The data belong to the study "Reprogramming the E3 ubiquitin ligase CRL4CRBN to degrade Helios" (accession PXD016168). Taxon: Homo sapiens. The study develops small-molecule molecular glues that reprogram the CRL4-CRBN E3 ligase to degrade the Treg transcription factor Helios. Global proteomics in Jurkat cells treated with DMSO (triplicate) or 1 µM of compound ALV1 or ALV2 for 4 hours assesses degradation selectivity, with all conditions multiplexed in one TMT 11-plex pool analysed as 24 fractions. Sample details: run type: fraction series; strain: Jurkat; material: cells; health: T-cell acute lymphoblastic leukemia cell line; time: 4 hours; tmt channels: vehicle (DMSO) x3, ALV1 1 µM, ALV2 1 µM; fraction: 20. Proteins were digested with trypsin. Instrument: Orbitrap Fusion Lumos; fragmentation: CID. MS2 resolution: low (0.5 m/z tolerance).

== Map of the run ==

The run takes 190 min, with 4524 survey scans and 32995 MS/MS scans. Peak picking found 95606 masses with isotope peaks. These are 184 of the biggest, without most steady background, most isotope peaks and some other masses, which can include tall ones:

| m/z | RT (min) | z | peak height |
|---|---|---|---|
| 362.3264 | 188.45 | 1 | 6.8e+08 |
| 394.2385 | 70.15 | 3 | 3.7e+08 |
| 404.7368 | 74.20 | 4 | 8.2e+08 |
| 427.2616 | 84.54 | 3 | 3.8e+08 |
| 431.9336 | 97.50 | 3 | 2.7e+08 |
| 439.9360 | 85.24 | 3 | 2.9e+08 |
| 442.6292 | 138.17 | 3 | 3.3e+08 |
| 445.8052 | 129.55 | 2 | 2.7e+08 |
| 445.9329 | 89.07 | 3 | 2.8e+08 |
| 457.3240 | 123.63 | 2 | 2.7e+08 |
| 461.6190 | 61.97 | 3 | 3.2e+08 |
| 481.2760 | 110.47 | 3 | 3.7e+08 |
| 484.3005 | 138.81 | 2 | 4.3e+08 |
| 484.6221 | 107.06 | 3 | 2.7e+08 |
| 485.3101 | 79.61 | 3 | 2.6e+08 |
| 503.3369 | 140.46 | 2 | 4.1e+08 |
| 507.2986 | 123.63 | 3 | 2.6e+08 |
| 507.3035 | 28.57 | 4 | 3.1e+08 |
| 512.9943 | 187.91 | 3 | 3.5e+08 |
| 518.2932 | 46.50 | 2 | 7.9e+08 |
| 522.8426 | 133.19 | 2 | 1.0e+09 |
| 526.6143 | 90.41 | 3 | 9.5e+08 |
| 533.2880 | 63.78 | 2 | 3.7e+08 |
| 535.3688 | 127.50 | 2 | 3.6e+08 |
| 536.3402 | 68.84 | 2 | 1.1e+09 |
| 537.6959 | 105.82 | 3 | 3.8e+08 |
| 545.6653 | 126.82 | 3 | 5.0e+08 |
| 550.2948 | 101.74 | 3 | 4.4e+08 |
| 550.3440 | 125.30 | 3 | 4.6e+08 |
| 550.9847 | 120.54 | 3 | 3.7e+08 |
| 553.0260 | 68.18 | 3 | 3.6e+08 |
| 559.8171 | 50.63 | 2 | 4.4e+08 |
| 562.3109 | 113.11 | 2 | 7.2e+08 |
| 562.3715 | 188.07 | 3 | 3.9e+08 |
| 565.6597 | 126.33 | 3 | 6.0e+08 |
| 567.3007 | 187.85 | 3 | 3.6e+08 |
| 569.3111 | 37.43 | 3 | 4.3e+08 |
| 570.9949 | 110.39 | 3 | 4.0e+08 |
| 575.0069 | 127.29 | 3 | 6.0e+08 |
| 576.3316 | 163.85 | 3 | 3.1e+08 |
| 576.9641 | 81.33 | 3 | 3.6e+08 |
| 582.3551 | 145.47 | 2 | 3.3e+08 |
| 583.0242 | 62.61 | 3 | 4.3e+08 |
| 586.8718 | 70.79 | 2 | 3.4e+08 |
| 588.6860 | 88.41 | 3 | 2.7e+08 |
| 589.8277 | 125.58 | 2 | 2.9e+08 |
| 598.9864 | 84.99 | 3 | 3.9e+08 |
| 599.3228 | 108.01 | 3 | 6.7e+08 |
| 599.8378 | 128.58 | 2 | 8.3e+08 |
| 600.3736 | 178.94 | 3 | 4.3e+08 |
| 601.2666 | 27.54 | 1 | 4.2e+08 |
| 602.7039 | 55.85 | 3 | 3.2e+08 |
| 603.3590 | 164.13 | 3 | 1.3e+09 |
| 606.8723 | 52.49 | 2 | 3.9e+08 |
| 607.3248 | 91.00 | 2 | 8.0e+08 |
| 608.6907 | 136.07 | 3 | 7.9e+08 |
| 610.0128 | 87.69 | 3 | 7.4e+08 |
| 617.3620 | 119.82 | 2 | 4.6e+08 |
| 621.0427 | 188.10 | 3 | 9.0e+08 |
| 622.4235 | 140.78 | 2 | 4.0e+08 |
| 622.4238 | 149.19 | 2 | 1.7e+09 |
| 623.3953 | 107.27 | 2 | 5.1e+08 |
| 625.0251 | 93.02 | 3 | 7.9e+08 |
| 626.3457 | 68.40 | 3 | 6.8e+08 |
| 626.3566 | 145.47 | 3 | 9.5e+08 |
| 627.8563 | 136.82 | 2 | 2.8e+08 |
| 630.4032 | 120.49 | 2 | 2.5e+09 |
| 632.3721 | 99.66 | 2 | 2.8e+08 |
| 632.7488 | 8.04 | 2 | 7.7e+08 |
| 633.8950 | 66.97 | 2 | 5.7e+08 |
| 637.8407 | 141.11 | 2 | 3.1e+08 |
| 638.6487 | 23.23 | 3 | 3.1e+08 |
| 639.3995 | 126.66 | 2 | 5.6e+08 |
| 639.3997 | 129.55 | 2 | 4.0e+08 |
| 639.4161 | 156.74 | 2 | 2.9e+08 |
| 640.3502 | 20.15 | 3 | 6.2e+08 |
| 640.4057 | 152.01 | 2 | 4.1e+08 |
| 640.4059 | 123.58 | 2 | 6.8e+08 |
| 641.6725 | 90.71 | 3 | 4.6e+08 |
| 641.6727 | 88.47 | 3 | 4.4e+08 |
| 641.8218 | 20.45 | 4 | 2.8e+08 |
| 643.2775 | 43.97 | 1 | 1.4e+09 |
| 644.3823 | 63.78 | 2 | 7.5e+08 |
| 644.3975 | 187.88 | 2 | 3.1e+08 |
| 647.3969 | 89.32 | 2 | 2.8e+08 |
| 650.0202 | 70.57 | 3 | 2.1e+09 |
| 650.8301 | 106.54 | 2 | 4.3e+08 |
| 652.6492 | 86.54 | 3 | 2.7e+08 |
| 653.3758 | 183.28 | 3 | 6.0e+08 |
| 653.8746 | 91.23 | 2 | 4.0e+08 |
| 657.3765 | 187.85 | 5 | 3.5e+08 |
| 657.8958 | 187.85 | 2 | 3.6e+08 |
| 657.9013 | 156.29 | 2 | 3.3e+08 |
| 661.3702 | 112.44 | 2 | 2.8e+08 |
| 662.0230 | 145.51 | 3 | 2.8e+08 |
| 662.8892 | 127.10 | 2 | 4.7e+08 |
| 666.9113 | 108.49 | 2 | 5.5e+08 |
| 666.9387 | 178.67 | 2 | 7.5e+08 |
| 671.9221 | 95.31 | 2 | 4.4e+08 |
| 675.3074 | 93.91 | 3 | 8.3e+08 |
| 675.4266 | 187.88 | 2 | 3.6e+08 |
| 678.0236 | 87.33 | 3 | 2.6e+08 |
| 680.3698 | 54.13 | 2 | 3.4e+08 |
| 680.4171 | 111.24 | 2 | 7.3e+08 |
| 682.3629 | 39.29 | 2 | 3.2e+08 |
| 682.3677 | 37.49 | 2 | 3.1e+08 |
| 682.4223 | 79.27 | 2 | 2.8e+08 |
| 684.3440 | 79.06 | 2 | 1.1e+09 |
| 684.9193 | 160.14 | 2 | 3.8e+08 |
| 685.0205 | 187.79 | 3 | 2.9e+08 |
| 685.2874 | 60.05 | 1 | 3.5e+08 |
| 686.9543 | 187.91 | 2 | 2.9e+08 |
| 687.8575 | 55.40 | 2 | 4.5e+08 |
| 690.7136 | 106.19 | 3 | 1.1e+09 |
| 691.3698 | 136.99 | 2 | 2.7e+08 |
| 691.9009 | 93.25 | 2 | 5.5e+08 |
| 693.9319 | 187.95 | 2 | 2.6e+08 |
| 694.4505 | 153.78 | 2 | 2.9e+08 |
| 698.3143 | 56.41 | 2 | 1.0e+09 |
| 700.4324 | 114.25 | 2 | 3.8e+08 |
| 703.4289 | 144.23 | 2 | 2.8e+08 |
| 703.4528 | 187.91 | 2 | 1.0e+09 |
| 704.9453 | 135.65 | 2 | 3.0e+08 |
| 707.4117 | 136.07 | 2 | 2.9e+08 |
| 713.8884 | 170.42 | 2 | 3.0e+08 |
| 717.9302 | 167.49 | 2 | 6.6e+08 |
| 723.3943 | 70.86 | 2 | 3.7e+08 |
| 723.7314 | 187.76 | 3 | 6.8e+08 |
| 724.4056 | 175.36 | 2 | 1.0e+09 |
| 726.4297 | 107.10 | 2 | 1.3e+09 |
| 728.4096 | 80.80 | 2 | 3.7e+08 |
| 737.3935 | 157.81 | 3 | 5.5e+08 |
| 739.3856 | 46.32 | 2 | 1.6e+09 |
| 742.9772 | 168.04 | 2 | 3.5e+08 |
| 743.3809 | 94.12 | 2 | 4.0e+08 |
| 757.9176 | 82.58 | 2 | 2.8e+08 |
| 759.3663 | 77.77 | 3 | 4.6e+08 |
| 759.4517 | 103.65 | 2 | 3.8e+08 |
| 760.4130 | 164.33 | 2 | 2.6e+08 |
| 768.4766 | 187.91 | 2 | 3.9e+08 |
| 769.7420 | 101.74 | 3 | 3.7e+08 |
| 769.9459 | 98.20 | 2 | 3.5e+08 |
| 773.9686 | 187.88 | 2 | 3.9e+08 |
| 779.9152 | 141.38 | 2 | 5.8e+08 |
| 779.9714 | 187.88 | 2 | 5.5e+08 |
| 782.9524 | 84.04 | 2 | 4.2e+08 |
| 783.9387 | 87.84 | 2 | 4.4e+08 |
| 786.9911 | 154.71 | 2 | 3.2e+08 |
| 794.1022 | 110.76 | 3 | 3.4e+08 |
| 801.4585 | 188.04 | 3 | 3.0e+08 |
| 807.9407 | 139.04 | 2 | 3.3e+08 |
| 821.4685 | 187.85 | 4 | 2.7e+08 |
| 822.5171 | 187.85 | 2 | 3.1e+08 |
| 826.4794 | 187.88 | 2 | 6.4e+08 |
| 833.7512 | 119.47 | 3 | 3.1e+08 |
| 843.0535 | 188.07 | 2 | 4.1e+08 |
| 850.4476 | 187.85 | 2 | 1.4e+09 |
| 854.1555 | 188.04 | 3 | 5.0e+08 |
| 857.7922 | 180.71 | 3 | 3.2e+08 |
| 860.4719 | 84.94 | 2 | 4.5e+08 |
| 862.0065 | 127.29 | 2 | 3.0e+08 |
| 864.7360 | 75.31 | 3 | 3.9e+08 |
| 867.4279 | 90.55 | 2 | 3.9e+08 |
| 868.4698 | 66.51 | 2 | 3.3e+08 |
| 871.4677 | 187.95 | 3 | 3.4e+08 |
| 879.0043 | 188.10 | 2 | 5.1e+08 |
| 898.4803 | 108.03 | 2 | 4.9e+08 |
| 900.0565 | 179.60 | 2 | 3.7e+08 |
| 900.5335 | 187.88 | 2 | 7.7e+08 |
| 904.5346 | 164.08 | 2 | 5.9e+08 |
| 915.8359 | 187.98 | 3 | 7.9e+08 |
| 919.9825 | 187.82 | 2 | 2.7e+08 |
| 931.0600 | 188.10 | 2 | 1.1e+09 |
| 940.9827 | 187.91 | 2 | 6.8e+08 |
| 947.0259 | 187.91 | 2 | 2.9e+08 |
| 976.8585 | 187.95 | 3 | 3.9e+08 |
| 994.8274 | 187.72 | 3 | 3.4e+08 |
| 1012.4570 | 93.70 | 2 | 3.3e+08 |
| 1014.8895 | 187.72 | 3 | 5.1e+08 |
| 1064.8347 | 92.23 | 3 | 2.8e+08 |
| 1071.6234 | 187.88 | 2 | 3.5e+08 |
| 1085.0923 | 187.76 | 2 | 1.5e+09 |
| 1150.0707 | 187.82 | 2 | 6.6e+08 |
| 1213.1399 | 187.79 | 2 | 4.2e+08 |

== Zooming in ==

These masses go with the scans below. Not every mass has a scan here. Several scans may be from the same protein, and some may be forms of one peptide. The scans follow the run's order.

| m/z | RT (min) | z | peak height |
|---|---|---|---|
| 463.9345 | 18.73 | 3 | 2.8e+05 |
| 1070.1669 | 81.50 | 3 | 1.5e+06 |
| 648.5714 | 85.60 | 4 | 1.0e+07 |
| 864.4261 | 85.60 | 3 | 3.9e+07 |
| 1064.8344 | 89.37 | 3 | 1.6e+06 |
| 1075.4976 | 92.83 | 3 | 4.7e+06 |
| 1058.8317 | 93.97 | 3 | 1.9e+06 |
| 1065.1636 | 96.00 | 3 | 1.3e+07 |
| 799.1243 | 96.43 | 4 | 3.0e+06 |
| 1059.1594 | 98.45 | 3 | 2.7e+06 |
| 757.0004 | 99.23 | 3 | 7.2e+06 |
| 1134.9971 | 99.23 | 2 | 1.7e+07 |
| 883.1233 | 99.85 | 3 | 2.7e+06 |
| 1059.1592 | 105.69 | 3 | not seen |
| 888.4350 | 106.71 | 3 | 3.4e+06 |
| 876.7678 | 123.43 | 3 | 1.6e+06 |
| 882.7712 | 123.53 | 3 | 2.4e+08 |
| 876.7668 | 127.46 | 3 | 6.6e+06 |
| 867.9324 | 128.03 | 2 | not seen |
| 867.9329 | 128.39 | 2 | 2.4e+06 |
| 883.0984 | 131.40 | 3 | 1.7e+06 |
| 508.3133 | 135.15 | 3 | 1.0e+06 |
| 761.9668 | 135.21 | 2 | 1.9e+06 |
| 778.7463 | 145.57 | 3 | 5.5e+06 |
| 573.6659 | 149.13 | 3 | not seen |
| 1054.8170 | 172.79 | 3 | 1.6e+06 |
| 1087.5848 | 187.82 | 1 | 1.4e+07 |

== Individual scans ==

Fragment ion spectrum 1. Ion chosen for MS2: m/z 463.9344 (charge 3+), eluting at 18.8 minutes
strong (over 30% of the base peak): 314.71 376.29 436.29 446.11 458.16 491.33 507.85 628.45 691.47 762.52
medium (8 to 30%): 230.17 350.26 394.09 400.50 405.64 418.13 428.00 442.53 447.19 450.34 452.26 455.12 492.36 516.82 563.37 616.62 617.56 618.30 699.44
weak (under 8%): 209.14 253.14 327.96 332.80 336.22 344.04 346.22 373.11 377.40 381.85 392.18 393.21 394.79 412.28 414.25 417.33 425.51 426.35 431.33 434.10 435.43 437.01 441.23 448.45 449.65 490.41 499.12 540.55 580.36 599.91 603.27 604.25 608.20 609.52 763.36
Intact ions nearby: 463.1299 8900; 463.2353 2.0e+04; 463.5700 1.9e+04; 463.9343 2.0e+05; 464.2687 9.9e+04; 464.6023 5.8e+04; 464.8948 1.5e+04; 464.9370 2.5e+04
Match: [+229.1629]-YVAQAHDK[+229.1629]
Confidence: 99%
Alternative assignments: none
Marked peaks:
491.33: y2
762.52: b5
314.71: y3 2+
458.16: prec-H2O 3+
376.29: y1
691.47: b4
507.85: b7 2+
628.45: y3
563.37: b3
350.26: y4 2+
699.44: y4
346.22: b4 2+
763.36: b5 M+1
377.40: y1 M+1
414.25: y5 2+

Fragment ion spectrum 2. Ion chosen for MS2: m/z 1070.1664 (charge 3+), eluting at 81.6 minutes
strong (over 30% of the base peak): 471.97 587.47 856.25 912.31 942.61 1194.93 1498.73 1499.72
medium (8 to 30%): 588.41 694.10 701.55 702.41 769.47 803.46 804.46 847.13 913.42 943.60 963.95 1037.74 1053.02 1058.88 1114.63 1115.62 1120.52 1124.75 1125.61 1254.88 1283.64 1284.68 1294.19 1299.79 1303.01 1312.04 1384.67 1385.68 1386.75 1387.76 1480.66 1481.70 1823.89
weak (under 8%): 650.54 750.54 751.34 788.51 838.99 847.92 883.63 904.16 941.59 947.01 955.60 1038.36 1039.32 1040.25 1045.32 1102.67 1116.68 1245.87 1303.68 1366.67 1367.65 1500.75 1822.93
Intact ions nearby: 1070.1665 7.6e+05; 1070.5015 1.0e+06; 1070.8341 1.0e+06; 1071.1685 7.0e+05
Match: [+229.1629]-NDQDTW[+15.9949]DYTNPNLSGQGDPGSNPNK[+229.1629]
Confidence: 70%
Alternative assignments: none
Marked peaks:
856.25: y15 2+
1498.73: b10
1499.72: b10 M+1
942.61: y7
587.47: y3
471.97: y7 2+
912.31: b13 2+
803.46: b5
943.60: y7 M+1
1384.67: b9
701.55: y4
1386.75: y12
1385.68: b9 M+1
1299.79: y11
1114.63: y9
1283.64: b8
1481.70: b10-NH3
1120.52: b7
588.41: y3 M+1
1115.62: y9 M+1
1284.68: b8 M+1
1823.89: b13 M+1
694.10: y12 2+
1312.04: y22 2+ or b22 2+
1480.66: b10-H2O
1254.88: b21 2+
963.95: y17 2+
1387.76: y12 M+1
804.46: b5 M+1
750.54: y13 2+
1822.93: b13
904.16: y16-H2O 2+
955.60: b14 2+
1045.32: y18 2+
650.54: y11 2+
788.51: y5

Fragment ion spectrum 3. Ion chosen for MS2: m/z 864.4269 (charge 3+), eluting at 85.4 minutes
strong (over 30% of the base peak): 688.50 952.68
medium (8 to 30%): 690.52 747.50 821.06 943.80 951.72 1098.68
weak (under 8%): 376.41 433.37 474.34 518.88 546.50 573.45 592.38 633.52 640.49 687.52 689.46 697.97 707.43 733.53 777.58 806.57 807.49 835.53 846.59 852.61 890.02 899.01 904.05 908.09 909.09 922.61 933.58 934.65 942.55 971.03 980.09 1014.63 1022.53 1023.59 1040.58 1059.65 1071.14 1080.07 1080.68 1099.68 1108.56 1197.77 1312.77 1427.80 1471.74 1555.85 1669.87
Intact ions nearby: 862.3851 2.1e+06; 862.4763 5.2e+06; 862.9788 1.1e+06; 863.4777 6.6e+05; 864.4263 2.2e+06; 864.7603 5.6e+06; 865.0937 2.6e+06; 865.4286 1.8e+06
Match: [+229.1629]-EDVDPHNGADDVFSSSGSLGK[+229.1629]
Confidence: 99%
Alternative assignments: none
Marked peaks:
952.68: y17 2+
688.50: b4
1098.68: y9
951.72: b16 2+ or y8
943.80: y17-H2O 2+
747.50: b12 2+
690.52: y5
821.06: b13 2+
697.97: b11 2+
433.37: y2
689.46: b4 M+1
1080.07: b19 2+
777.58: y6
1071.14: b19-H2O 2+
1197.77: y10
1312.77: y11
1023.59: b18 2+
546.50: y3
633.52: y4
942.55: b16-H2O 2+
933.58: y8-H2O
474.34: b2
846.59: y7-H2O
922.61: b6
1014.63: b18-H2O 2+
640.49: b10 2+
980.09: b17 2+
1099.68: y9 M+1
1669.87: y15
1427.80: y12
376.41: y1
1555.85: y14
573.45: b3

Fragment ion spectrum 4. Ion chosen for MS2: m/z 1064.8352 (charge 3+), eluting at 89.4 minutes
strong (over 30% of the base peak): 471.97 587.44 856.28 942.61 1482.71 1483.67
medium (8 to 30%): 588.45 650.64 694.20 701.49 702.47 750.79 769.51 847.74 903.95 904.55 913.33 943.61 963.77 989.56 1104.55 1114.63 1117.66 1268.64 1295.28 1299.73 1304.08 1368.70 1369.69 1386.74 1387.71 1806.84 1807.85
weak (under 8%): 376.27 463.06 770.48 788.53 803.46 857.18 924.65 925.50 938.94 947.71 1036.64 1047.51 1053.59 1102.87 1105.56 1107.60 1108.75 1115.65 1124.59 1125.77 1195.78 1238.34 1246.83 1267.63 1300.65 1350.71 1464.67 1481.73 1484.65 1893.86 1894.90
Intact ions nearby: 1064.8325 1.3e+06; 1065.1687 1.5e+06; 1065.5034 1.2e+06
Match: [+229.1629]-NDQDTWDYTNPNLSGQGDPGSNPNK[+229.1629]
Confidence: 99%
Alternative assignments: none
Marked peaks:
856.28: y15 2+
1482.71: b10
1483.67: b10 M+1
942.61: y7
587.44: y3
471.97: y7 2+
913.33: y16 2+
1368.70: b9
1369.69: b9 M+1
847.74: b12 2+ or y15-NH3 2+
943.61: y7 M+1
903.95: b13 2+
1114.63: y9
1807.85: b13 M+1
701.49: y4
1806.84: b13
694.20: y12 2+
650.64: y11 2+
989.56: b6
1386.74: y12
588.45: y3 M+1
1299.73: y11
963.77: y17 2+
750.79: y13 2+
1104.55: b7
1267.63: b8
1115.65: y9 M+1
1300.65: y11 M+1
1102.87: y19 2+
1105.56: b7 M+1
1894.90: b14 M+1
803.46: b5
376.27: y1
1893.86: b14
947.71: b14 2+
788.53: y5
1464.67: b10-H2O
1350.71: b9-H2O
924.65: y7-H2O
1195.78: y20 2+
1481.73: y13-H2O

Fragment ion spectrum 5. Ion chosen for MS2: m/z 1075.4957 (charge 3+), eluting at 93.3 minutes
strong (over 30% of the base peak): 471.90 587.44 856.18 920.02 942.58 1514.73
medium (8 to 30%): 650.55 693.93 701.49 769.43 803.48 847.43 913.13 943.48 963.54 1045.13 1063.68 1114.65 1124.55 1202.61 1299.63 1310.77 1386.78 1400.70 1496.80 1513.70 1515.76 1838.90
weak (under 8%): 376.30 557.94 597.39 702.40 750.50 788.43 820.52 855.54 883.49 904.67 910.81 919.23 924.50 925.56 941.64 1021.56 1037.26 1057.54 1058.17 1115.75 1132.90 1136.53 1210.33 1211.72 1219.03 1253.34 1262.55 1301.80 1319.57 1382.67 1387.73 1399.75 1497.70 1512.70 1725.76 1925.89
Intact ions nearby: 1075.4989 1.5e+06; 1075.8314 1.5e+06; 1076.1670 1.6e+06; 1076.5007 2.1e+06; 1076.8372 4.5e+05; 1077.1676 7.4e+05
Against scan 4, this peptide measures about 31.98 Da heavier. Shared peaks include that scan's y7, y7 2+, y9, y12, y12 2+, y13 2+, y15 2+ and y16 2+. Moved by the same mass: scan 4's b6 to 1021.56, b7 to 1136.53, b8 to 1299.63, b9 to 1400.70, b10 to 1514.73.
Match: [+229.1629]-NDQDTW[+31.9898]DYTNPNLSGQGDPGSNPNK[+229.1629]
Confidence: 85%
Alternative assignments: none
Marked peaks:
856.18: y15 2+
1514.73: b10
942.58: y7
587.44: y3 or b3
471.90: y7 2+
920.02: b13 2+
1299.63: b8
803.48: b5
1400.70: b9
913.13: y16 2+
1114.65: y9
1496.80: b10-H2O
693.93: y12 2+
1386.78: y12
847.43: y15-NH3 2+ or y15-H2O 2+
963.54: y17 2+ or b14 2+
701.49: y4
1310.77: b22-H2O 2+ or y22-H2O 2+
650.55: y11 2+ or b8 2+
1838.90: b13
1202.61: y20-H2O 2+
943.48: y7 M+1
1045.13: y18 2+
1515.76: b10 M+1
1925.89: b14
1136.53: b7
1057.54: y8
1725.76: b12
1253.34: y21-H2O 2+
1382.67: b9-H2O
750.50: y13 2+
557.94: y9 2+
788.43: y5
1021.56: b6
376.30: y1
1115.75: y9 M+1
1211.72: y20 2+
1387.73: y12 M+1
1210.33: b20-H2O 2+
1219.03: b20 2+

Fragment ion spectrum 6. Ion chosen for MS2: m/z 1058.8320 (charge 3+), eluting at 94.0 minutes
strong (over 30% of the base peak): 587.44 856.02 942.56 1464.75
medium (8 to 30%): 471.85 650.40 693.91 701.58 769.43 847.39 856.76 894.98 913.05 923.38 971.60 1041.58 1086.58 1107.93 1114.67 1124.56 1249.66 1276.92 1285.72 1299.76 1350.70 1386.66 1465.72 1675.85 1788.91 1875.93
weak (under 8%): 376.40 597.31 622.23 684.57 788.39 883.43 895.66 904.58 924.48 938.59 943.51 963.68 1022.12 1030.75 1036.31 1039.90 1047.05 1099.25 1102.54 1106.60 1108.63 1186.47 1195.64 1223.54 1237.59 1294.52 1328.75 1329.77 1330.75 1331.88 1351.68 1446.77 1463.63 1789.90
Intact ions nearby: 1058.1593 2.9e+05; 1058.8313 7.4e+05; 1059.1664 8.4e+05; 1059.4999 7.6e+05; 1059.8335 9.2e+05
Against scan 4, this peptide measures about 18.01 Da lighter. Shared peaks include scan 4's y11 2+, y12, y12 2+, y15 2+, y16 2+, y17 2+, y19 2+ and y20 2+. Shifted by that mass: that scan's b6 to 971.60, b7 to 1086.58, b8 to 1249.66, b9 to 1350.70, b10 to 1464.75.
Match: [+229.1629]-ND[-18.0106]QDTWDYTNPNLSGQGDPGSNPNK[+229.1629]
Confidence: 60%
Alternative assignments: [+229.1629]-NDQD[-18.0106]TWDYTNPNLSGQGDPGSNPNK[+229.1629], probability 15%; [+229.1629]-NDQDT[-18.0106]WDYTNPNLSGQGDPGSNPNK[+229.1629], probability 5%
Positional isomers that this scan does not fully resolve.
Marked peaks, assuming the first:
1464.75: b10
856.02: y15 2+
942.56: y7
587.44: y3
894.98: b13 2+
1114.67: y9
471.85: y7 2+
1350.70: b9
1788.91: b13
913.05: y16 2+
1086.58: b7
1249.66: b8
693.91: y12 2+
1465.72: b10 M+1
1299.76: y11
701.58: y4
1285.72: b22-H2O 2+
1386.66: y12
971.60: b6
1675.85: b12
650.40: y11 2+
1875.93: b14
963.68: y17 2+
938.59: b14 2+
1022.12: b16-H2O 2+
1446.77: b10-H2O
376.40: y1
1789.90: b13 M+1
1102.54: y19 2+
1351.68: b9 M+1
1195.64: y20 2+

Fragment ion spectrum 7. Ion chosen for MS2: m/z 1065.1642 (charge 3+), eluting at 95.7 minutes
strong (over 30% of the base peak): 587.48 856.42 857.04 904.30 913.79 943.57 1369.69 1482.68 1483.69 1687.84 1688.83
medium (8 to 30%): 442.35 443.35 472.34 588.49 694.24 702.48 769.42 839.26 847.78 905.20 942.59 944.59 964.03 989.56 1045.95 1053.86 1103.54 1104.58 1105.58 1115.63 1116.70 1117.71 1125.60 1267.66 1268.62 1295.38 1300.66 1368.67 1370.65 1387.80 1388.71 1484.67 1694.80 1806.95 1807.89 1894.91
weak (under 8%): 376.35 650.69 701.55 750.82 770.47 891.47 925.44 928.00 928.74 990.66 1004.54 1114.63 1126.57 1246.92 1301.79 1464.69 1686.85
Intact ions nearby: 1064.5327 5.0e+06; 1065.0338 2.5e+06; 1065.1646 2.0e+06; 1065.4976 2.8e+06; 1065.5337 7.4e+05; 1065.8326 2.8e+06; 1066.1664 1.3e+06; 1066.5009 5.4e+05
Match: [+229.1629]-NDQDTWDYTNPNLSGQGDPGSN[+0.9840]PNK[+229.1629]
Confidence: 50%
Alternative assignments: [+229.1629]-NDQDTWDYTNPNLSGQGDPGSNPN[+0.9840]K[+229.1629], probability 35%
Positional isomers that this scan does not fully resolve.
Marked peaks, assuming the first:
856.42: y15 2+
1482.68: b10
943.57: y7
587.48: y3
904.30: b13 2+
913.79: y16 2+
472.34: y7 2+ or y2-H2O
1368.67: b9
588.49: y3 M+1
847.78: b12 2+ or y15-H2O 2+
442.35: b2-NH3
944.59: y7 M+1
1387.80: y12
1267.66: b8
1115.63: y9
702.48: y4
1300.66: y11
989.56: b6
1295.38: b22-H2O 2+ or y22-H2O 2+
1268.62: b8 M+1
1104.58: b7
964.03: y17 2+
1045.95: y18 2+
694.24: y12 2+
1105.58: b7 M+1
1116.70: y9 M+1
1806.95: b13
1388.71: y12 M+1
1301.79: y11 M+1
925.44: y7-H2O
1464.69: b10-H2O
750.82: y13 2+
990.66: b6 M+1
376.35: y1

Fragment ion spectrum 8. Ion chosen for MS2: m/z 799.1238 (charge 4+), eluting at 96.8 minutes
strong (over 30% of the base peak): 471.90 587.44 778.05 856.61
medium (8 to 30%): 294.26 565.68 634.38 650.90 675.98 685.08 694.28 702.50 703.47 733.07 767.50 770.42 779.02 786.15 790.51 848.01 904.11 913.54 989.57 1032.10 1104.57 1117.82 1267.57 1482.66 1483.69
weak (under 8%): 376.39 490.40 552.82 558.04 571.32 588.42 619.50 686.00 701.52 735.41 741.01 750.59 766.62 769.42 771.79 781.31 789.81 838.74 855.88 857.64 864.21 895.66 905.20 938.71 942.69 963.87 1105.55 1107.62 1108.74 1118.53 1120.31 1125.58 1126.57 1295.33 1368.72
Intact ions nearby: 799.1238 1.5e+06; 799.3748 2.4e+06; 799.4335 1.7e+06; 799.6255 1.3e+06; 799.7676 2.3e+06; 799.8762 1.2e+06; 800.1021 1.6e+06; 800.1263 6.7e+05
Match: [+229.1629]-NDQDTWDYTNPN[+0.9840]LSGQGDPGSNPNK[+229.1629]
Confidence: 45%
Alternative assignments: [+229.1629]-NDQDTWDYTNPNLSGQ[+0.9840]GDPGSNPNK[+229.1629], probability 35%; [+229.1629]-NDQDTWDYTN[+0.9840]PNLSGQGDPGSNPNK[+229.1629], probability 10%
Positional isomers that this scan does not fully resolve.
Marked peaks, assuming the first:
856.61: y15 2+
587.44: y3
471.90: y7 2+
1482.66: b10
1104.57: b7
634.38: b8 2+
685.08: y12-H2O 2+ or b9 2+
1117.82: b18-H2O 2+
294.26: y3 2+ or b3 2+
989.57: b6
694.28: y12 2+
913.54: y16 2+
1267.57: b8
770.42: y5-H2O
790.51: b11 2+
1483.69: b10 M+1
702.50: b4
750.59: y13 2+
376.39: y1
701.52: y4
1126.57: b18 2+
490.40: y2
942.69: y7
895.66: b13-H2O 2+
588.42: y3 M+1
1105.55: b7 M+1
558.04: y9 2+

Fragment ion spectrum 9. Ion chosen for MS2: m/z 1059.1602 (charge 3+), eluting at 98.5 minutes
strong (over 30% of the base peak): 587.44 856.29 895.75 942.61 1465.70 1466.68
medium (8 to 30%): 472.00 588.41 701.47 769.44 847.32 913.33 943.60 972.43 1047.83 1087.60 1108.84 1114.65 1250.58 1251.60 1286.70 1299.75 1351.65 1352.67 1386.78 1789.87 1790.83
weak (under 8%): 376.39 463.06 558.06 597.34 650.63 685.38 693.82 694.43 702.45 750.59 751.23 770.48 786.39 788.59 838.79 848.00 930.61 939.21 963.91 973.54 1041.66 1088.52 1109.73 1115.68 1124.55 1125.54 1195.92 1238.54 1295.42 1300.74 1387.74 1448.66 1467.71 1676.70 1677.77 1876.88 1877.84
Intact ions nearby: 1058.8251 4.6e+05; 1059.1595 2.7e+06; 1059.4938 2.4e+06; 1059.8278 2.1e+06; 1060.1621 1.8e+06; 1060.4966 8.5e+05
Relative to scan 4, this peptide measures about 17.02 Da lighter. Shared peaks include that scan's y11, y11 2+, y12, y12 2+, y13 2+, y15 2+, y16 2+ and y20 2+. Shifted by that mass: that scan's b5 to 786.39, b6 to 972.43, b7 to 1087.60, b8 to 1250.58, b9 to 1351.65.
Match: [+229.1629]-N[-17.0265]DQDTWDYTNPNLSGQGDPGSNPNK[+229.1629]
Confidence: 50%
Alternative assignments: [+229.1629]-NDQ[-17.0265]DTWDYTNPNLSGQGDPGSNPNK[+229.1629], probability 20%
Positional isomers that this scan does not fully resolve.
Marked peaks, assuming the first:
856.29: y15 2+
1465.70: b10
1466.68: b10 M+1
942.61: y7
587.44: y3
895.75: b13 2+
472.00: y7 2+
913.33: y16 2+
1351.65: b9
943.60: y7 M+1
1114.65: y9
769.44: b5-NH3
1352.67: b9 M+1
847.32: y15-H2O 2+ or y15-NH3 2+
701.47: y4
1250.58: b8
1790.83: b13 M+1
1108.84: b18-H2O 2+
972.43: b6
588.41: y3 M+1
1386.78: y12
1087.60: b7
1251.60: b8 M+1
1789.87: b13
1299.75: y11
650.63: y11 2+
693.82: y12 2+
1387.74: y12 M+1
1876.88: b14
1115.68: y9 M+1
750.59: y13 2+
788.59: y5
702.45: y4 M+1
1300.74: y11 M+1
1877.84: b14 M+1
1088.52: b7 M+1
685.38: b4
786.39: b5
1448.66: b10-NH3
973.54: b6 M+1
939.21: b14 2+
1676.70: b12
1195.92: y20 2+
376.39: y1
558.06: y9 2+

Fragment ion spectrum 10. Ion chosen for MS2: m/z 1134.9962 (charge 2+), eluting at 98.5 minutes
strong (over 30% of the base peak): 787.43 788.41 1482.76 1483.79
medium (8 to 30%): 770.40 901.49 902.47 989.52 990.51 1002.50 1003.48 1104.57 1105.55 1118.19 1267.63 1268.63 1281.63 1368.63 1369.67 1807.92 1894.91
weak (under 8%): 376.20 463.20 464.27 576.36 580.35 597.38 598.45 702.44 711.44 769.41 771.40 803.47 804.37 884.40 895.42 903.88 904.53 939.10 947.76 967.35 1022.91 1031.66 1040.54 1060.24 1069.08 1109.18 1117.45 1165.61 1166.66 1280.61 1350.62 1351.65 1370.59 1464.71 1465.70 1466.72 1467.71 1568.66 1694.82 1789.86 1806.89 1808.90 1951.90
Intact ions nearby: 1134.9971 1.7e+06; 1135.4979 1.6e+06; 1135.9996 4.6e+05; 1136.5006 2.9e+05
Against scan 4, the neutral mass is about 923.51 Da lighter. Recurring here: scan 4's b5, b6, b7, b8, b9, b10 and b13. Shifted by that mass: that scan's y11 to 376.20 (y4 here), y12 to 463.20 (y5 here).
Match: [+229.1629]-NDQDTWDYTNPNLSGQGD
Confidence: 99%
Alternative assignments: none
Marked peaks:
787.43: y8
1482.76: b10
788.41: y8 M+1
901.49: y9
1368.63: b9
1267.63: b8
989.52: b6
902.47: y9 M+1
990.51: b6 M+1
1002.50: y10
1104.57: b7
770.40: y8-NH3
1105.55: b7 M+1
1280.61: y12
1465.70: b10-NH3
463.20: y5
1806.89: b13
803.47: b5
1165.61: y11
1351.65: b9-NH3
769.41: y8-H2O
576.36: y6
1464.71: b10-H2O
771.40: y8-NH3 M+1
702.44: b4
884.40: y9-NH3
804.37: b5 M+1
376.20: y4
1789.86: b13-NH3
1350.62: b9-H2O
464.27: y5 M+1

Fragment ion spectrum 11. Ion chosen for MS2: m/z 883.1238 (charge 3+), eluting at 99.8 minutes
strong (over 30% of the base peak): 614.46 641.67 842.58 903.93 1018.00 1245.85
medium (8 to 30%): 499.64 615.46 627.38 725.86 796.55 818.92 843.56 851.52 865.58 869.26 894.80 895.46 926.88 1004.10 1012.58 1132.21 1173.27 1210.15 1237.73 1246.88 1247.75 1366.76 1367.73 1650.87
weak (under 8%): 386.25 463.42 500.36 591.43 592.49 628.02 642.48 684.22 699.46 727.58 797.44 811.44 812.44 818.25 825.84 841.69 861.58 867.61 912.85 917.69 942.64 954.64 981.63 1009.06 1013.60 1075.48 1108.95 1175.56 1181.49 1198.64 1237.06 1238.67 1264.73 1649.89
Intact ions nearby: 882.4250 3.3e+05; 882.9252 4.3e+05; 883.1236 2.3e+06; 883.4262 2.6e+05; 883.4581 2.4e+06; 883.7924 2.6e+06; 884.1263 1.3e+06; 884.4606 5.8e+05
Match: [+229.1629]-GVLDLDRPGEPAGEESPGPLQER
Confidence: 99%
Alternative assignments: none
Marked peaks:
1018.00: y19 2+
903.93: y17 2+
614.46: b4
641.67: b10 2+
842.58: b6
1367.73: y13 M+1
1366.76: y13
843.56: b6 M+1
926.88: b16 2+
796.55: y7
615.46: b4 M+1
818.92: b14 2+
865.58: y8-H2O
1012.58: y9
725.86: b12 2+
386.25: b2
917.69: b16-H2O 2+
981.63: b7-NH3
1198.64: y11
1649.89: y16
699.46: y6
797.44: y7 M+1
1108.95: b20 2+
1013.60: y9 M+1
727.58: b5
1264.73: b10-NH3

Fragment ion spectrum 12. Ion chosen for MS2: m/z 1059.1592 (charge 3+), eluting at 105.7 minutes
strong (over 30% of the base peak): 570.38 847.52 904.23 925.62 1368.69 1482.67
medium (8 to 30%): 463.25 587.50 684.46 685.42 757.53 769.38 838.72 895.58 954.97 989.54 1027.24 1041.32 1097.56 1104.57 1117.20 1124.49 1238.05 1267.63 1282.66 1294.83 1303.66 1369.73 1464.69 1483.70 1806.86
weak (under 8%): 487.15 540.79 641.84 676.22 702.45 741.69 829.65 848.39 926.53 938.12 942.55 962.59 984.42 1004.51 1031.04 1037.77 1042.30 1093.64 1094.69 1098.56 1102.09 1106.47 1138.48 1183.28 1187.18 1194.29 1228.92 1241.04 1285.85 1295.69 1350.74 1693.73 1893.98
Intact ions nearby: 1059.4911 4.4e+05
Compared with scan 4, this peptide measures about 17.03 Da lighter. Recurring here: that scan's b6, b7, b8, b9, b10, b13, b13 2+ and b14. Shifted by that mass, divided by the ion's charge: scan 4's y3 to 570.38, y4 to 684.46, y7 to 925.62, y7 2+ to 463.25, y9 to 1097.56.
Match: [+229.1629]-NDQDTWDYTNPNLSGQGDPGSNPN[-17.0265]K[+229.1629]
Confidence: 70%
Alternative assignments: none
Marked peaks:
1482.67: b10
847.52: y15 2+ or b12 2+
904.23: b13 2+
925.62: y7
570.38: y3
1368.69: b9
463.25: y7 2+
1267.63: b8
685.42: y12 2+ or b4-NH3
838.72: y15-H2O 2+ or b12-H2O 2+
1097.56: y9
1464.69: b10-H2O
1483.70: b10 M+1
989.54: b6
1282.66: y11
1806.86: b13
684.46: y4
1117.20: b18-H2O 2+
1294.83: b22-H2O 2+
1104.57: b7
1303.66: b22 2+
587.50: b3
954.97: y17 2+
1098.56: y9 M+1
641.84: y11 2+
926.53: y7 M+1
1187.18: y20 2+
1194.29: b20-H2O 2+
1893.98: b14
1693.73: b12
702.45: b4
1031.04: b16-H2O 2+

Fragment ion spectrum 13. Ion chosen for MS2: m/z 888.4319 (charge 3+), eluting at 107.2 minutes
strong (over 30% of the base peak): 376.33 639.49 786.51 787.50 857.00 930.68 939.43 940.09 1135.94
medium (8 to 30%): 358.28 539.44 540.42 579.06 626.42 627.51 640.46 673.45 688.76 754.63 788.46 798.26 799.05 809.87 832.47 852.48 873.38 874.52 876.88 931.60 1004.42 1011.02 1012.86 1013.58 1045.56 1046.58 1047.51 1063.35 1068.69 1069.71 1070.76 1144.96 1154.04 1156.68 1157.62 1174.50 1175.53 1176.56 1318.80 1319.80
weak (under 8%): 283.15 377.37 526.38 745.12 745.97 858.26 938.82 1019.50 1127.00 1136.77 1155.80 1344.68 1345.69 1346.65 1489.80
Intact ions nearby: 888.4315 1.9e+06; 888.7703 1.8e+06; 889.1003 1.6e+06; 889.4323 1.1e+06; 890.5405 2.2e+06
Match: [+229.1629]-QPAIM[+15.9949]PGQ[+0.9840]SYGLEDGSC[+57.0215]SYK[+229.1629]
Confidence: 45%
Alternative assignments: [+229.1629]-Q[+0.9840]PAIM[+15.9949]PGQSYGLEDGSC[+57.0215]SYK[+229.1629], probability 40%
Positional isomers that this scan does not fully resolve.
Marked peaks, assuming the first:
786.51: y4 or b5
939.43: y15 2+ or b16 2+
376.33: y1
639.49: b4
626.42: y3
539.44: y2
1045.56: y7
358.28: b1
688.76: b11 2+
1069.71: y17 2+ or b8
627.51: y3 M+1
1063.35: b18 2+
1319.80: b10
1012.86: y16 2+
1156.68: b9
798.26: y12 2+
809.87: b13 2+
754.63: y11 2+
1174.50: y8
873.38: y5
377.37: y1 M+1
1489.80: b12
1019.50: b17 2+
526.38: b3
1344.68: y10

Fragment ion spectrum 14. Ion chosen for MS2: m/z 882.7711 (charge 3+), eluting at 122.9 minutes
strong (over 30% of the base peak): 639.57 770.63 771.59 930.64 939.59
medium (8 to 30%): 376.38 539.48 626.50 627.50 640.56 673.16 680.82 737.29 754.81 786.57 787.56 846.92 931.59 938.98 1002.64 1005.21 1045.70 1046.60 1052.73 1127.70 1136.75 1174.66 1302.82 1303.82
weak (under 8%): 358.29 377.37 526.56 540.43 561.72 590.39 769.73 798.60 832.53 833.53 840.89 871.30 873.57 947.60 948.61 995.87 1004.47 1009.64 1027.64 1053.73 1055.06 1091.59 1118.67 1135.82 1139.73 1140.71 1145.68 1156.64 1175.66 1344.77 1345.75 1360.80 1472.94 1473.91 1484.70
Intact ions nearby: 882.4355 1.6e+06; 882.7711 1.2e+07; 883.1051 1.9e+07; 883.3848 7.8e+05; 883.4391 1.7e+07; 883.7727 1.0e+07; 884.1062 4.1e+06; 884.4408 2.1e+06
Match: [+229.1629]-QPAIMPGQSYGLEDGSC[+57.0215]SYK[+229.1629]
Confidence: 99%
Alternative assignments: none
Marked peaks:
770.63: b5
771.59: b5 M+1
639.57: b4
930.64: y6
376.38: y1
626.50: y3
539.48: y2
1045.70: y7
786.57: y4
931.59: y6 M+1
640.56: b4 M+1
680.82: b11 2+
1046.60: y7 M+1
1052.73: b8
938.98: y15 2+
1174.66: y8
754.81: y11 2+
737.29: b12 2+
787.56: y4 M+1
673.16: y10 2+
1303.82: b10 M+1
627.50: y3 M+1
1302.82: b10
358.29: b1
1139.73: b9
1053.73: b8 M+1
1175.66: y8 M+1
873.57: y5
540.43: y2 M+1
1140.71: b9 M+1
526.56: b3
1345.75: y10 M+1
1344.77: y10
1027.64: y7-H2O
1472.94: b12
377.37: y1 M+1
1156.64: y8-H2O

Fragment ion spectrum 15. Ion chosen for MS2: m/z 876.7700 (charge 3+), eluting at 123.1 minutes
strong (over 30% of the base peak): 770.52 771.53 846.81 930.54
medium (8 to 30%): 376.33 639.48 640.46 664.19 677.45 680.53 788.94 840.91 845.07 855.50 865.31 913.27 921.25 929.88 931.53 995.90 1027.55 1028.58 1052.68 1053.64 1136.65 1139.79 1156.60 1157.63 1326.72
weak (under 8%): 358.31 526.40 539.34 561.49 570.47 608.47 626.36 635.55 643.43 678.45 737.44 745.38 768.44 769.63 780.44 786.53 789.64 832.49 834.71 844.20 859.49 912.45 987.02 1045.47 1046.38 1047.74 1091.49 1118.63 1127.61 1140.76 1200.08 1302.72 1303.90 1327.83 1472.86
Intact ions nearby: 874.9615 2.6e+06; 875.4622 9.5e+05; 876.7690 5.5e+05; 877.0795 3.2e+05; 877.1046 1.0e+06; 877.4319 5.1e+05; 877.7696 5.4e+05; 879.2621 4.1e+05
Match: no peptide assigned

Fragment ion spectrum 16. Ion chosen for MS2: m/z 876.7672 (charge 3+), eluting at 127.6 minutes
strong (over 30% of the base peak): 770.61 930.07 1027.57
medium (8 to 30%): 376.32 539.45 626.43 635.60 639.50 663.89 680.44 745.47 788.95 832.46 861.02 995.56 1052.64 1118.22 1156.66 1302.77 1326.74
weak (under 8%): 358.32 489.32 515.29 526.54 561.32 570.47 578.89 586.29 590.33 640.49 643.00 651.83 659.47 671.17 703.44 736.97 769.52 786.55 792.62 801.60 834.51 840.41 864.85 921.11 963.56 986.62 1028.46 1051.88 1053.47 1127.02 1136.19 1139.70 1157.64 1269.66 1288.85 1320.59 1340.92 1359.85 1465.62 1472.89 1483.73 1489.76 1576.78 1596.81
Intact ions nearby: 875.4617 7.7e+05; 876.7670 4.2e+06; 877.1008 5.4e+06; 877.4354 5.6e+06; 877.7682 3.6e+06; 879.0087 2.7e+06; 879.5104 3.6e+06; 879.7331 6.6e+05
Relative to scan 14, the neutral mass is about 18.01 Da lighter. The peaks in common include scan 14's b9, b10, b11 2+, b12, y1, y2, y3 and y4. Shifted by that mass, divided by the ion's charge: scan 14's y7 to 1027.57, y8 to 1156.66, y10 to 1326.74, y10 2+ to 663.89, y11 2+ to 745.47.
Match: [+229.1629]-QPAIMPGQSYGLEDGS[-18.0106]C[+57.0215]SYK[+229.1629]
Confidence: 65%
Alternative assignments: [+229.1629]-QPAIMPGQSYGLED[-18.0106]GSC[+57.0215]SYK[+229.1629], probability 20%
Positional isomers that this scan does not fully resolve.
Marked peaks, assuming the first:
770.61: b5
930.07: y15 2+
1027.57: y7
1156.66: y8
639.50: b4
663.89: y10 2+
1326.74: y10
680.44: b11 2+
995.56: y16 2+
376.32: y1
626.43: y3
1302.77: b10
1052.64: b8
539.45: y2
635.60: y9 2+
788.95: y12 2+
1118.22: b19-H2O 2+
745.47: y11 2+
921.11: y15-H2O 2+
643.00: b10-H2O 2+
1139.70: b9
578.89: y8 2+
786.55: y4
1472.89: b12
526.54: b3
1136.19: y19 2+
1359.85: b11
1489.76: y11
1028.46: y7 M+1
769.52: y4-NH3
1157.64: y8 M+1
801.60: b13 2+
640.49: b4 M+1
1576.78: y12
792.62: b13-H2O 2+
1269.66: y9
1053.47: b8 M+1
986.62: y16-H2O 2+

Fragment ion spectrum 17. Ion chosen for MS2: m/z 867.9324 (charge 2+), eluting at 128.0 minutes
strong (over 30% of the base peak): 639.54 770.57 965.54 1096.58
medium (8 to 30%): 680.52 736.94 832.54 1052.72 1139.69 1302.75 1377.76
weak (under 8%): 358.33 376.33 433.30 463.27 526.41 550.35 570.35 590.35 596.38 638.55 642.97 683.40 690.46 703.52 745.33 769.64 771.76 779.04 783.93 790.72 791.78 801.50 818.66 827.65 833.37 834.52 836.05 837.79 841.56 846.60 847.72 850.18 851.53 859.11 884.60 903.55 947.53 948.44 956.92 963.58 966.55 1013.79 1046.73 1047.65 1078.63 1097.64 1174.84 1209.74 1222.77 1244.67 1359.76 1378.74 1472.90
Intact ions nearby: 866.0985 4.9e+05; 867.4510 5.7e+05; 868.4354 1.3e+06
Against scan 14, this peptide measures about 911.44 Da lighter. Recurring here: that scan's b1, b3, b4, b5, b8, b9, b10 and b12. Shifted by that mass: that scan's y10 to 433.30 (y4 here).
Match: [+229.1629]-QPAIMPGQSYGLED
Confidence: 99%
Alternative assignments: none
Marked peaks:
770.57: b5
965.54: y9
639.54: b4
1096.58: y10
1052.72: b8
1302.75: b10
1377.76: y13
1139.69: b9
358.33: b1
683.40: y6
1472.90: b12
596.38: y5
859.11: prec-H2O 2+
966.55: y9 M+1
526.41: b3
1097.64: y10 M+1
1209.74: y11
376.33: y3
947.53: y9-H2O
433.30: y4
771.76: b5 M+1
1078.63: y10-H2O
1378.74: y13 M+1

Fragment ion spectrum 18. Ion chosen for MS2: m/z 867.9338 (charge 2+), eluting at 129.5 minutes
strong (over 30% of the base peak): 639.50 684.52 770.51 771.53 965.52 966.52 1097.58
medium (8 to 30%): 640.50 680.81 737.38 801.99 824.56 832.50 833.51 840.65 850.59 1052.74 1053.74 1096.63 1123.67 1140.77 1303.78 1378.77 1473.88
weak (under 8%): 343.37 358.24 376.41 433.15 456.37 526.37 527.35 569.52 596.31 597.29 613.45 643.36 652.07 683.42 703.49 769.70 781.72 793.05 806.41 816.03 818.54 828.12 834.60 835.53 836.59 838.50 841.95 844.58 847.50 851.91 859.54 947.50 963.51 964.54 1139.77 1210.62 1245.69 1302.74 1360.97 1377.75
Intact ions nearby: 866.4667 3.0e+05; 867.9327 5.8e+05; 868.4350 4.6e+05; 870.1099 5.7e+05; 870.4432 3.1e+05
The same precursor as scan 17. Recurring here: scan 17's b9, b10, y4, y5, y6, y9, y10 and y13.
Match: [+229.1629]-QPAIMPGQSYGLED
Confidence: 99%
Alternative assignments: none
Marked peaks:
770.51: b5
965.52: y9
639.50: b4
1096.63: y10
850.59: b6-NH3
1052.74: b8
683.42: y6
596.31: y5
433.15: y4
526.37: b3
1139.77: b9
1302.74: b10
1377.75: y13
947.50: y9-H2O
597.29: y5 M+1

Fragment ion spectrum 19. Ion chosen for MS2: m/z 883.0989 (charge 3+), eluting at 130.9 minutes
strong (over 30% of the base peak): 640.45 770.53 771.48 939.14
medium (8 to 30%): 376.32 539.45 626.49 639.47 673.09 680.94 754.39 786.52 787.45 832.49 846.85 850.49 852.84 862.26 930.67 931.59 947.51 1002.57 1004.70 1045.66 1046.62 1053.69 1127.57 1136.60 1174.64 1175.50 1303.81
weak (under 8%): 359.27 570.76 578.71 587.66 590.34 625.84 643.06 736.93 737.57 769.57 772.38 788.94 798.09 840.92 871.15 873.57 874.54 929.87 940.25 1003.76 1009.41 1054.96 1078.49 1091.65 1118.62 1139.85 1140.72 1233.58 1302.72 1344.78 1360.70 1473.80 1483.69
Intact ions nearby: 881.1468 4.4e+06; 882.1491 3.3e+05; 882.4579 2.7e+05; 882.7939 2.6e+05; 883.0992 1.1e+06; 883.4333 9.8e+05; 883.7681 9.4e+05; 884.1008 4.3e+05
Compared with scan 14, this peptide measures about 0.98 Da heavier. The peaks in common include scan 14's y4, y5, y7, y8, y10, y10 2+, y11 2+ and y15 2+.
Match: [+229.1629]-Q[+0.9840]PAIMPGQSYGLEDGSC[+57.0215]SYK[+229.1629]
Confidence: 90%
Alternative assignments: [+229.1629]-QPAIMPGQ[+0.9840]SYGLEDGSC[+57.0215]SYK[+229.1629], probability 10%
Positional isomers that this scan does not fully resolve.
Marked peaks, assuming the first:
771.48: b5
939.14: y15 2+
640.45: b4
539.45: y2
376.32: y1
930.67: y6 or y15-NH3 2+
1127.57: b19-H2O 2+
626.49: y3
1045.66: y7
1004.70: y16 2+
786.52: y4
1053.69: b8
850.49: b14-H2O 2+ or b6-H2O
1174.64: y8
1046.62: y7 M+1
862.26: y13 2+
754.39: y11 2+
680.94: b11 2+
1303.81: b10
1175.50: y8 M+1
673.09: y10 2+
1002.57: b17-H2O 2+
787.45: y4 M+1
1344.78: y10
873.57: y5
1140.72: b9
1473.80: b12
798.09: y12 2+
772.38: b5 M+1
359.27: b1
737.57: b12 2+
769.57: y4-NH3
1360.70: b11
788.94: y12-H2O 2+

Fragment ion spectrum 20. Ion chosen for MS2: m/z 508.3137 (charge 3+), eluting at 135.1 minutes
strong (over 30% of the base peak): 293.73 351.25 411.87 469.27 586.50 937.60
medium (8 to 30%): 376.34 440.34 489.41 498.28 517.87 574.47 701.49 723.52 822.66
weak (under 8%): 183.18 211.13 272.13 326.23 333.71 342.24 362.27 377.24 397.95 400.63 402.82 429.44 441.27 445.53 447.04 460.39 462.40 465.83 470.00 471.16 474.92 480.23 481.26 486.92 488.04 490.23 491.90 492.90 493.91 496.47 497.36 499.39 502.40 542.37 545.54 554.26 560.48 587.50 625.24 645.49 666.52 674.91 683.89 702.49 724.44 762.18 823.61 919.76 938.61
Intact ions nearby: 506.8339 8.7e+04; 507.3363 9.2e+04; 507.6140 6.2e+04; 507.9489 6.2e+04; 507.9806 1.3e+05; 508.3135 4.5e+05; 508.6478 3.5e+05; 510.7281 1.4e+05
Match: [+229.1629]-PLPEGVDPLK[+229.1629]
Confidence: 99%
Alternative assignments: none
Marked peaks:
293.73: y3 2+
586.50: y3
351.25: y4 2+
411.87: b6 2+
937.60: b7
469.27: b7 2+
822.66: b6
376.34: y1
440.34: b2
723.52: b5
701.49: y4
489.41: y2
517.87: b8 2+
574.47: b9 2+
666.52: b4
362.27: b5 2+
490.23: y2 M+1
938.61: b7 M+1
502.40: prec-H2O 3+
587.50: y3 M+1
429.44: y6 2+
823.61: b6 M+1
702.49: y4 M+1
542.37: y8 2+
493.91: y7 2+
724.44: b5 M+1
441.27: b2 M+1
377.24: y1 M+1

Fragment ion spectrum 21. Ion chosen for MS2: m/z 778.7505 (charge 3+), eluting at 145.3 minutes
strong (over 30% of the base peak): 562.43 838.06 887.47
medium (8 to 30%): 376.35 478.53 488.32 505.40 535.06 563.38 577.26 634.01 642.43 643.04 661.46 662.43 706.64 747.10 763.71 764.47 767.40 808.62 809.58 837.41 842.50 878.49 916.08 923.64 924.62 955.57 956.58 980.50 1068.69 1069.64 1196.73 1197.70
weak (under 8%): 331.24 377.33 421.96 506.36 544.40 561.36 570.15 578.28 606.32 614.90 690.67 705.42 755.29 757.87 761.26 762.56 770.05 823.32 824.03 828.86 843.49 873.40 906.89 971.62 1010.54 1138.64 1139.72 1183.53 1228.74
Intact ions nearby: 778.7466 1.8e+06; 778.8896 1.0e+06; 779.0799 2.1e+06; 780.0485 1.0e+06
Match: [+229.1629]-EEPQELLQSQDFVGEK[+229.1629]
Confidence: 90%
Alternative assignments: none
Marked peaks:
562.43: y3
563.38: y3 M+1
1068.69: b7
376.35: y1
661.46: y4
505.40: y2
955.57: b6
1196.73: b8
535.06: b7 2+
923.64: y6
956.58: b6 M+1
634.01: y9 2+
837.41: b12 2+
747.10: y11 2+
842.50: b5
924.62: y6 M+1
706.64: b10 2+
808.62: y5
662.43: y4 M+1
488.32: b2
642.43: b9 2+
570.15: y8 2+
544.40: y3-H2O
843.49: b5 M+1
506.36: y2 M+1
377.33: y1 M+1
1138.64: y8
690.67: y10 2+

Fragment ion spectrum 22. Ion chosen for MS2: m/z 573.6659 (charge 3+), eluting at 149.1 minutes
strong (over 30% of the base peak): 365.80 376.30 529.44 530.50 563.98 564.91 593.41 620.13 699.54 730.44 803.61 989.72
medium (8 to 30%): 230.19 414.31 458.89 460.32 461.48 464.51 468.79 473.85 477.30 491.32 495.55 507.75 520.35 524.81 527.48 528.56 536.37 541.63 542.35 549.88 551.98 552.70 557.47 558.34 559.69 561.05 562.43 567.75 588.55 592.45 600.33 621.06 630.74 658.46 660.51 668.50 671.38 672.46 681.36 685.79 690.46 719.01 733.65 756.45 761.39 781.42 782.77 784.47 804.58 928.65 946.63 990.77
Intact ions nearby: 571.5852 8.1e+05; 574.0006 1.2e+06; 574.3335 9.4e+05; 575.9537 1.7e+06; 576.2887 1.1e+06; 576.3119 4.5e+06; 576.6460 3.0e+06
Match: [+229.1629]-ALIYLWHGC[+57.0215]K[+229.1629]
Confidence: 99%
Alternative assignments: none
Marked peaks:
593.41: y3
803.61: b5
365.80: y4 2+
989.72: b6
563.98: b7 2+
730.44: y4
376.30: y1
536.37: y2
527.48: b3
592.45: b8 2+
414.31: b2
690.46: b4
458.89: y5 2+
804.58: b5 M+1
567.75: prec-H2O 3+
495.55: b6 2+
990.77: b6 M+1

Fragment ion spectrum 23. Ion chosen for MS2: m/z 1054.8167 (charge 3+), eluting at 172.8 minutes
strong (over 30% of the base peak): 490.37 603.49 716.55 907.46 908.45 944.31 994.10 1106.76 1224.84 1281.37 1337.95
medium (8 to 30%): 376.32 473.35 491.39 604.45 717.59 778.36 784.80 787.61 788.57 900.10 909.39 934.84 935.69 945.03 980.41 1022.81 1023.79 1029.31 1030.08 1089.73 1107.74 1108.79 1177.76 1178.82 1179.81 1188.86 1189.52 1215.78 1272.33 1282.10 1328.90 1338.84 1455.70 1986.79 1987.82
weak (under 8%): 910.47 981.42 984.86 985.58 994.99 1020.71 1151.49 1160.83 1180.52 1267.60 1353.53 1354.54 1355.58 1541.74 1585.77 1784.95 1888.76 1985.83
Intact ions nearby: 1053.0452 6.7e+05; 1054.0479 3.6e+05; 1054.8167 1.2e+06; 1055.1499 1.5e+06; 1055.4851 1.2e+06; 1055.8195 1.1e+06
Match: [+229.1629]-GSC[+57.0215]EDEPM[+15.9949]DSTMDDAVAGDFALINK[+229.1629]
Confidence: 95%
Alternative assignments: none
Marked peaks:
907.46: b6
490.37: y2
603.49: y3
1106.76: y8
716.55: y4
944.31: b15 2+
1107.74: y8 M+1
1177.76: y9
1029.31: b17 2+
787.61: y5
717.59: y4 M+1
491.39: y2 M+1
934.84: b15-H2O 2+ or y6
604.45: y3 M+1
1188.86: b20 2+
376.32: y1
1089.73: y8-NH3
778.36: b5
473.35: y2-NH3
788.57: y5 M+1
1160.83: y9-NH3
1151.49: b8
1353.53: b10
1985.83: b16
1585.77: b12

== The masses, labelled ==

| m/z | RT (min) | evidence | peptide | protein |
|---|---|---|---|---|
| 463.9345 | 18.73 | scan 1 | [+229.1629]-YVAQAHDK[+229.1629] | TRAP1 |
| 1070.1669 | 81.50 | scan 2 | [+229.1629]-NDQDTW[+15.9949]DYTNPNLSGQGDPGSNPNK[+229.1629] (uncertain) | HNRNPL, if the peptide is right |
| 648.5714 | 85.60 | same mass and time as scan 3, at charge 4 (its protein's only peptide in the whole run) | [+229.1629]-EDVDPHNGADDVFSSSGSLGK[+229.1629] | MRGBP (rests on one peptide) |
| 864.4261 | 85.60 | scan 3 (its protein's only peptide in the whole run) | [+229.1629]-EDVDPHNGADDVFSSSGSLGK[+229.1629] | MRGBP (rests on one peptide) |
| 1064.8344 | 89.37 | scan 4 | [+229.1629]-NDQDTWDYTNPNLSGQGDPGSNPNK[+229.1629] | HNRNPL |
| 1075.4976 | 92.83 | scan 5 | [+229.1629]-NDQDTW[+31.9898]DYTNPNLSGQGDPGSNPNK[+229.1629] | HNRNPL |
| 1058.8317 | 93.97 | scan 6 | [+229.1629]-ND[-18.0106]QDTWDYTNPNLSGQGDPGSNPNK[+229.1629] (site uncertain) | HNRNPL |
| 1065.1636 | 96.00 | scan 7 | [+229.1629]-NDQDTWDYTNPNLSGQGDPGSN[+0.9840]PNK[+229.1629] (site uncertain) | HNRNPL |
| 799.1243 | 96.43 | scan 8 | [+229.1629]-NDQDTWDYTNPN[+0.9840]LSGQGDPGSNPNK[+229.1629] (site uncertain) | HNRNPL |
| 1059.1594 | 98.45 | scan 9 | [+229.1629]-N[-17.0265]DQDTWDYTNPNLSGQGDPGSNPNK[+229.1629] (uncertain) | HNRNPL, if the peptide is right |
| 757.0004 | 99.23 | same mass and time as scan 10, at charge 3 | [+229.1629]-NDQDTWDYTNPNLSGQGD | HNRNPL |
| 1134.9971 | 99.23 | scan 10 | [+229.1629]-NDQDTWDYTNPNLSGQGD | HNRNPL |
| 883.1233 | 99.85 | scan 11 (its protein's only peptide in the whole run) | [+229.1629]-GVLDLDRPGEPAGEESPGPLQER | KMT2B (rests on one peptide) |
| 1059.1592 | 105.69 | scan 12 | [+229.1629]-NDQDTWDYTNPNLSGQGDPGSNPN[-17.0265]K[+229.1629] (uncertain) | HNRNPL, if the peptide is right |
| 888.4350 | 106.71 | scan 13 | [+229.1629]-QPAIM[+15.9949]PGQ[+0.9840]SYGLEDGSC[+57.0215]SYK[+229.1629] (site uncertain) | HNRNPL |
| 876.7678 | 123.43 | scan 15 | unknown | - |
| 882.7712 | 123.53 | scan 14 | [+229.1629]-QPAIMPGQSYGLEDGSC[+57.0215]SYK[+229.1629] | HNRNPL |
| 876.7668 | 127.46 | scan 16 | [+229.1629]-QPAIMPGQSYGLEDGS[-18.0106]C[+57.0215]SYK[+229.1629] (site uncertain) | HNRNPL |
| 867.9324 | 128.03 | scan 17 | [+229.1629]-QPAIMPGQSYGLED | HNRNPL |
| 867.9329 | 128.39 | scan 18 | [+229.1629]-QPAIMPGQSYGLED | HNRNPL |
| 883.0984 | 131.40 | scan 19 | [+229.1629]-Q[+0.9840]PAIMPGQSYGLEDGSC[+57.0215]SYK[+229.1629] (site uncertain) | HNRNPL |
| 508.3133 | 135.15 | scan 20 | [+229.1629]-PLPEGVDPLK[+229.1629] | SVIL |
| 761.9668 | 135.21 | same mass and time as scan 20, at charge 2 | [+229.1629]-PLPEGVDPLK[+229.1629] | SVIL |
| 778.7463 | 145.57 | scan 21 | [+229.1629]-EEPQELLQSQDFVGEK[+229.1629] | ATE1 |
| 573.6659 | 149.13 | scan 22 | [+229.1629]-ALIYLWHGC[+57.0215]K[+229.1629] | SVIL |
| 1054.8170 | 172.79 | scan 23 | [+229.1629]-GSC[+57.0215]EDEPM[+15.9949]DSTMDDAVAGDFALINK[+229.1629] | ATE1 |
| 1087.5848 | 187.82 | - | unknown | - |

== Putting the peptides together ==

- Scans 4, 5, 6, 7, 8, 10, 13, 14, 16, 17, 18 and 19: 4 peptides of Heterogeneous nuclear ribonucleoprotein L (HNRNPL, P14866). These scans cover residues 278-302 and 456-475 of its 589 residues. Scans 2, 9 and 12 may belong here too.
- Scans 20 and 22: 2 peptides of Supervillin (SVIL, O95425). These scans cover residues 1920-1929 and 2166-2175 of its 2214 residues.
- Scans 21 and 23: 2 peptides of Arginyl-tRNA--protein transferase 1 (ATE1, O95260). These scans cover residues 109-133 and 161-176 of its 518 residues.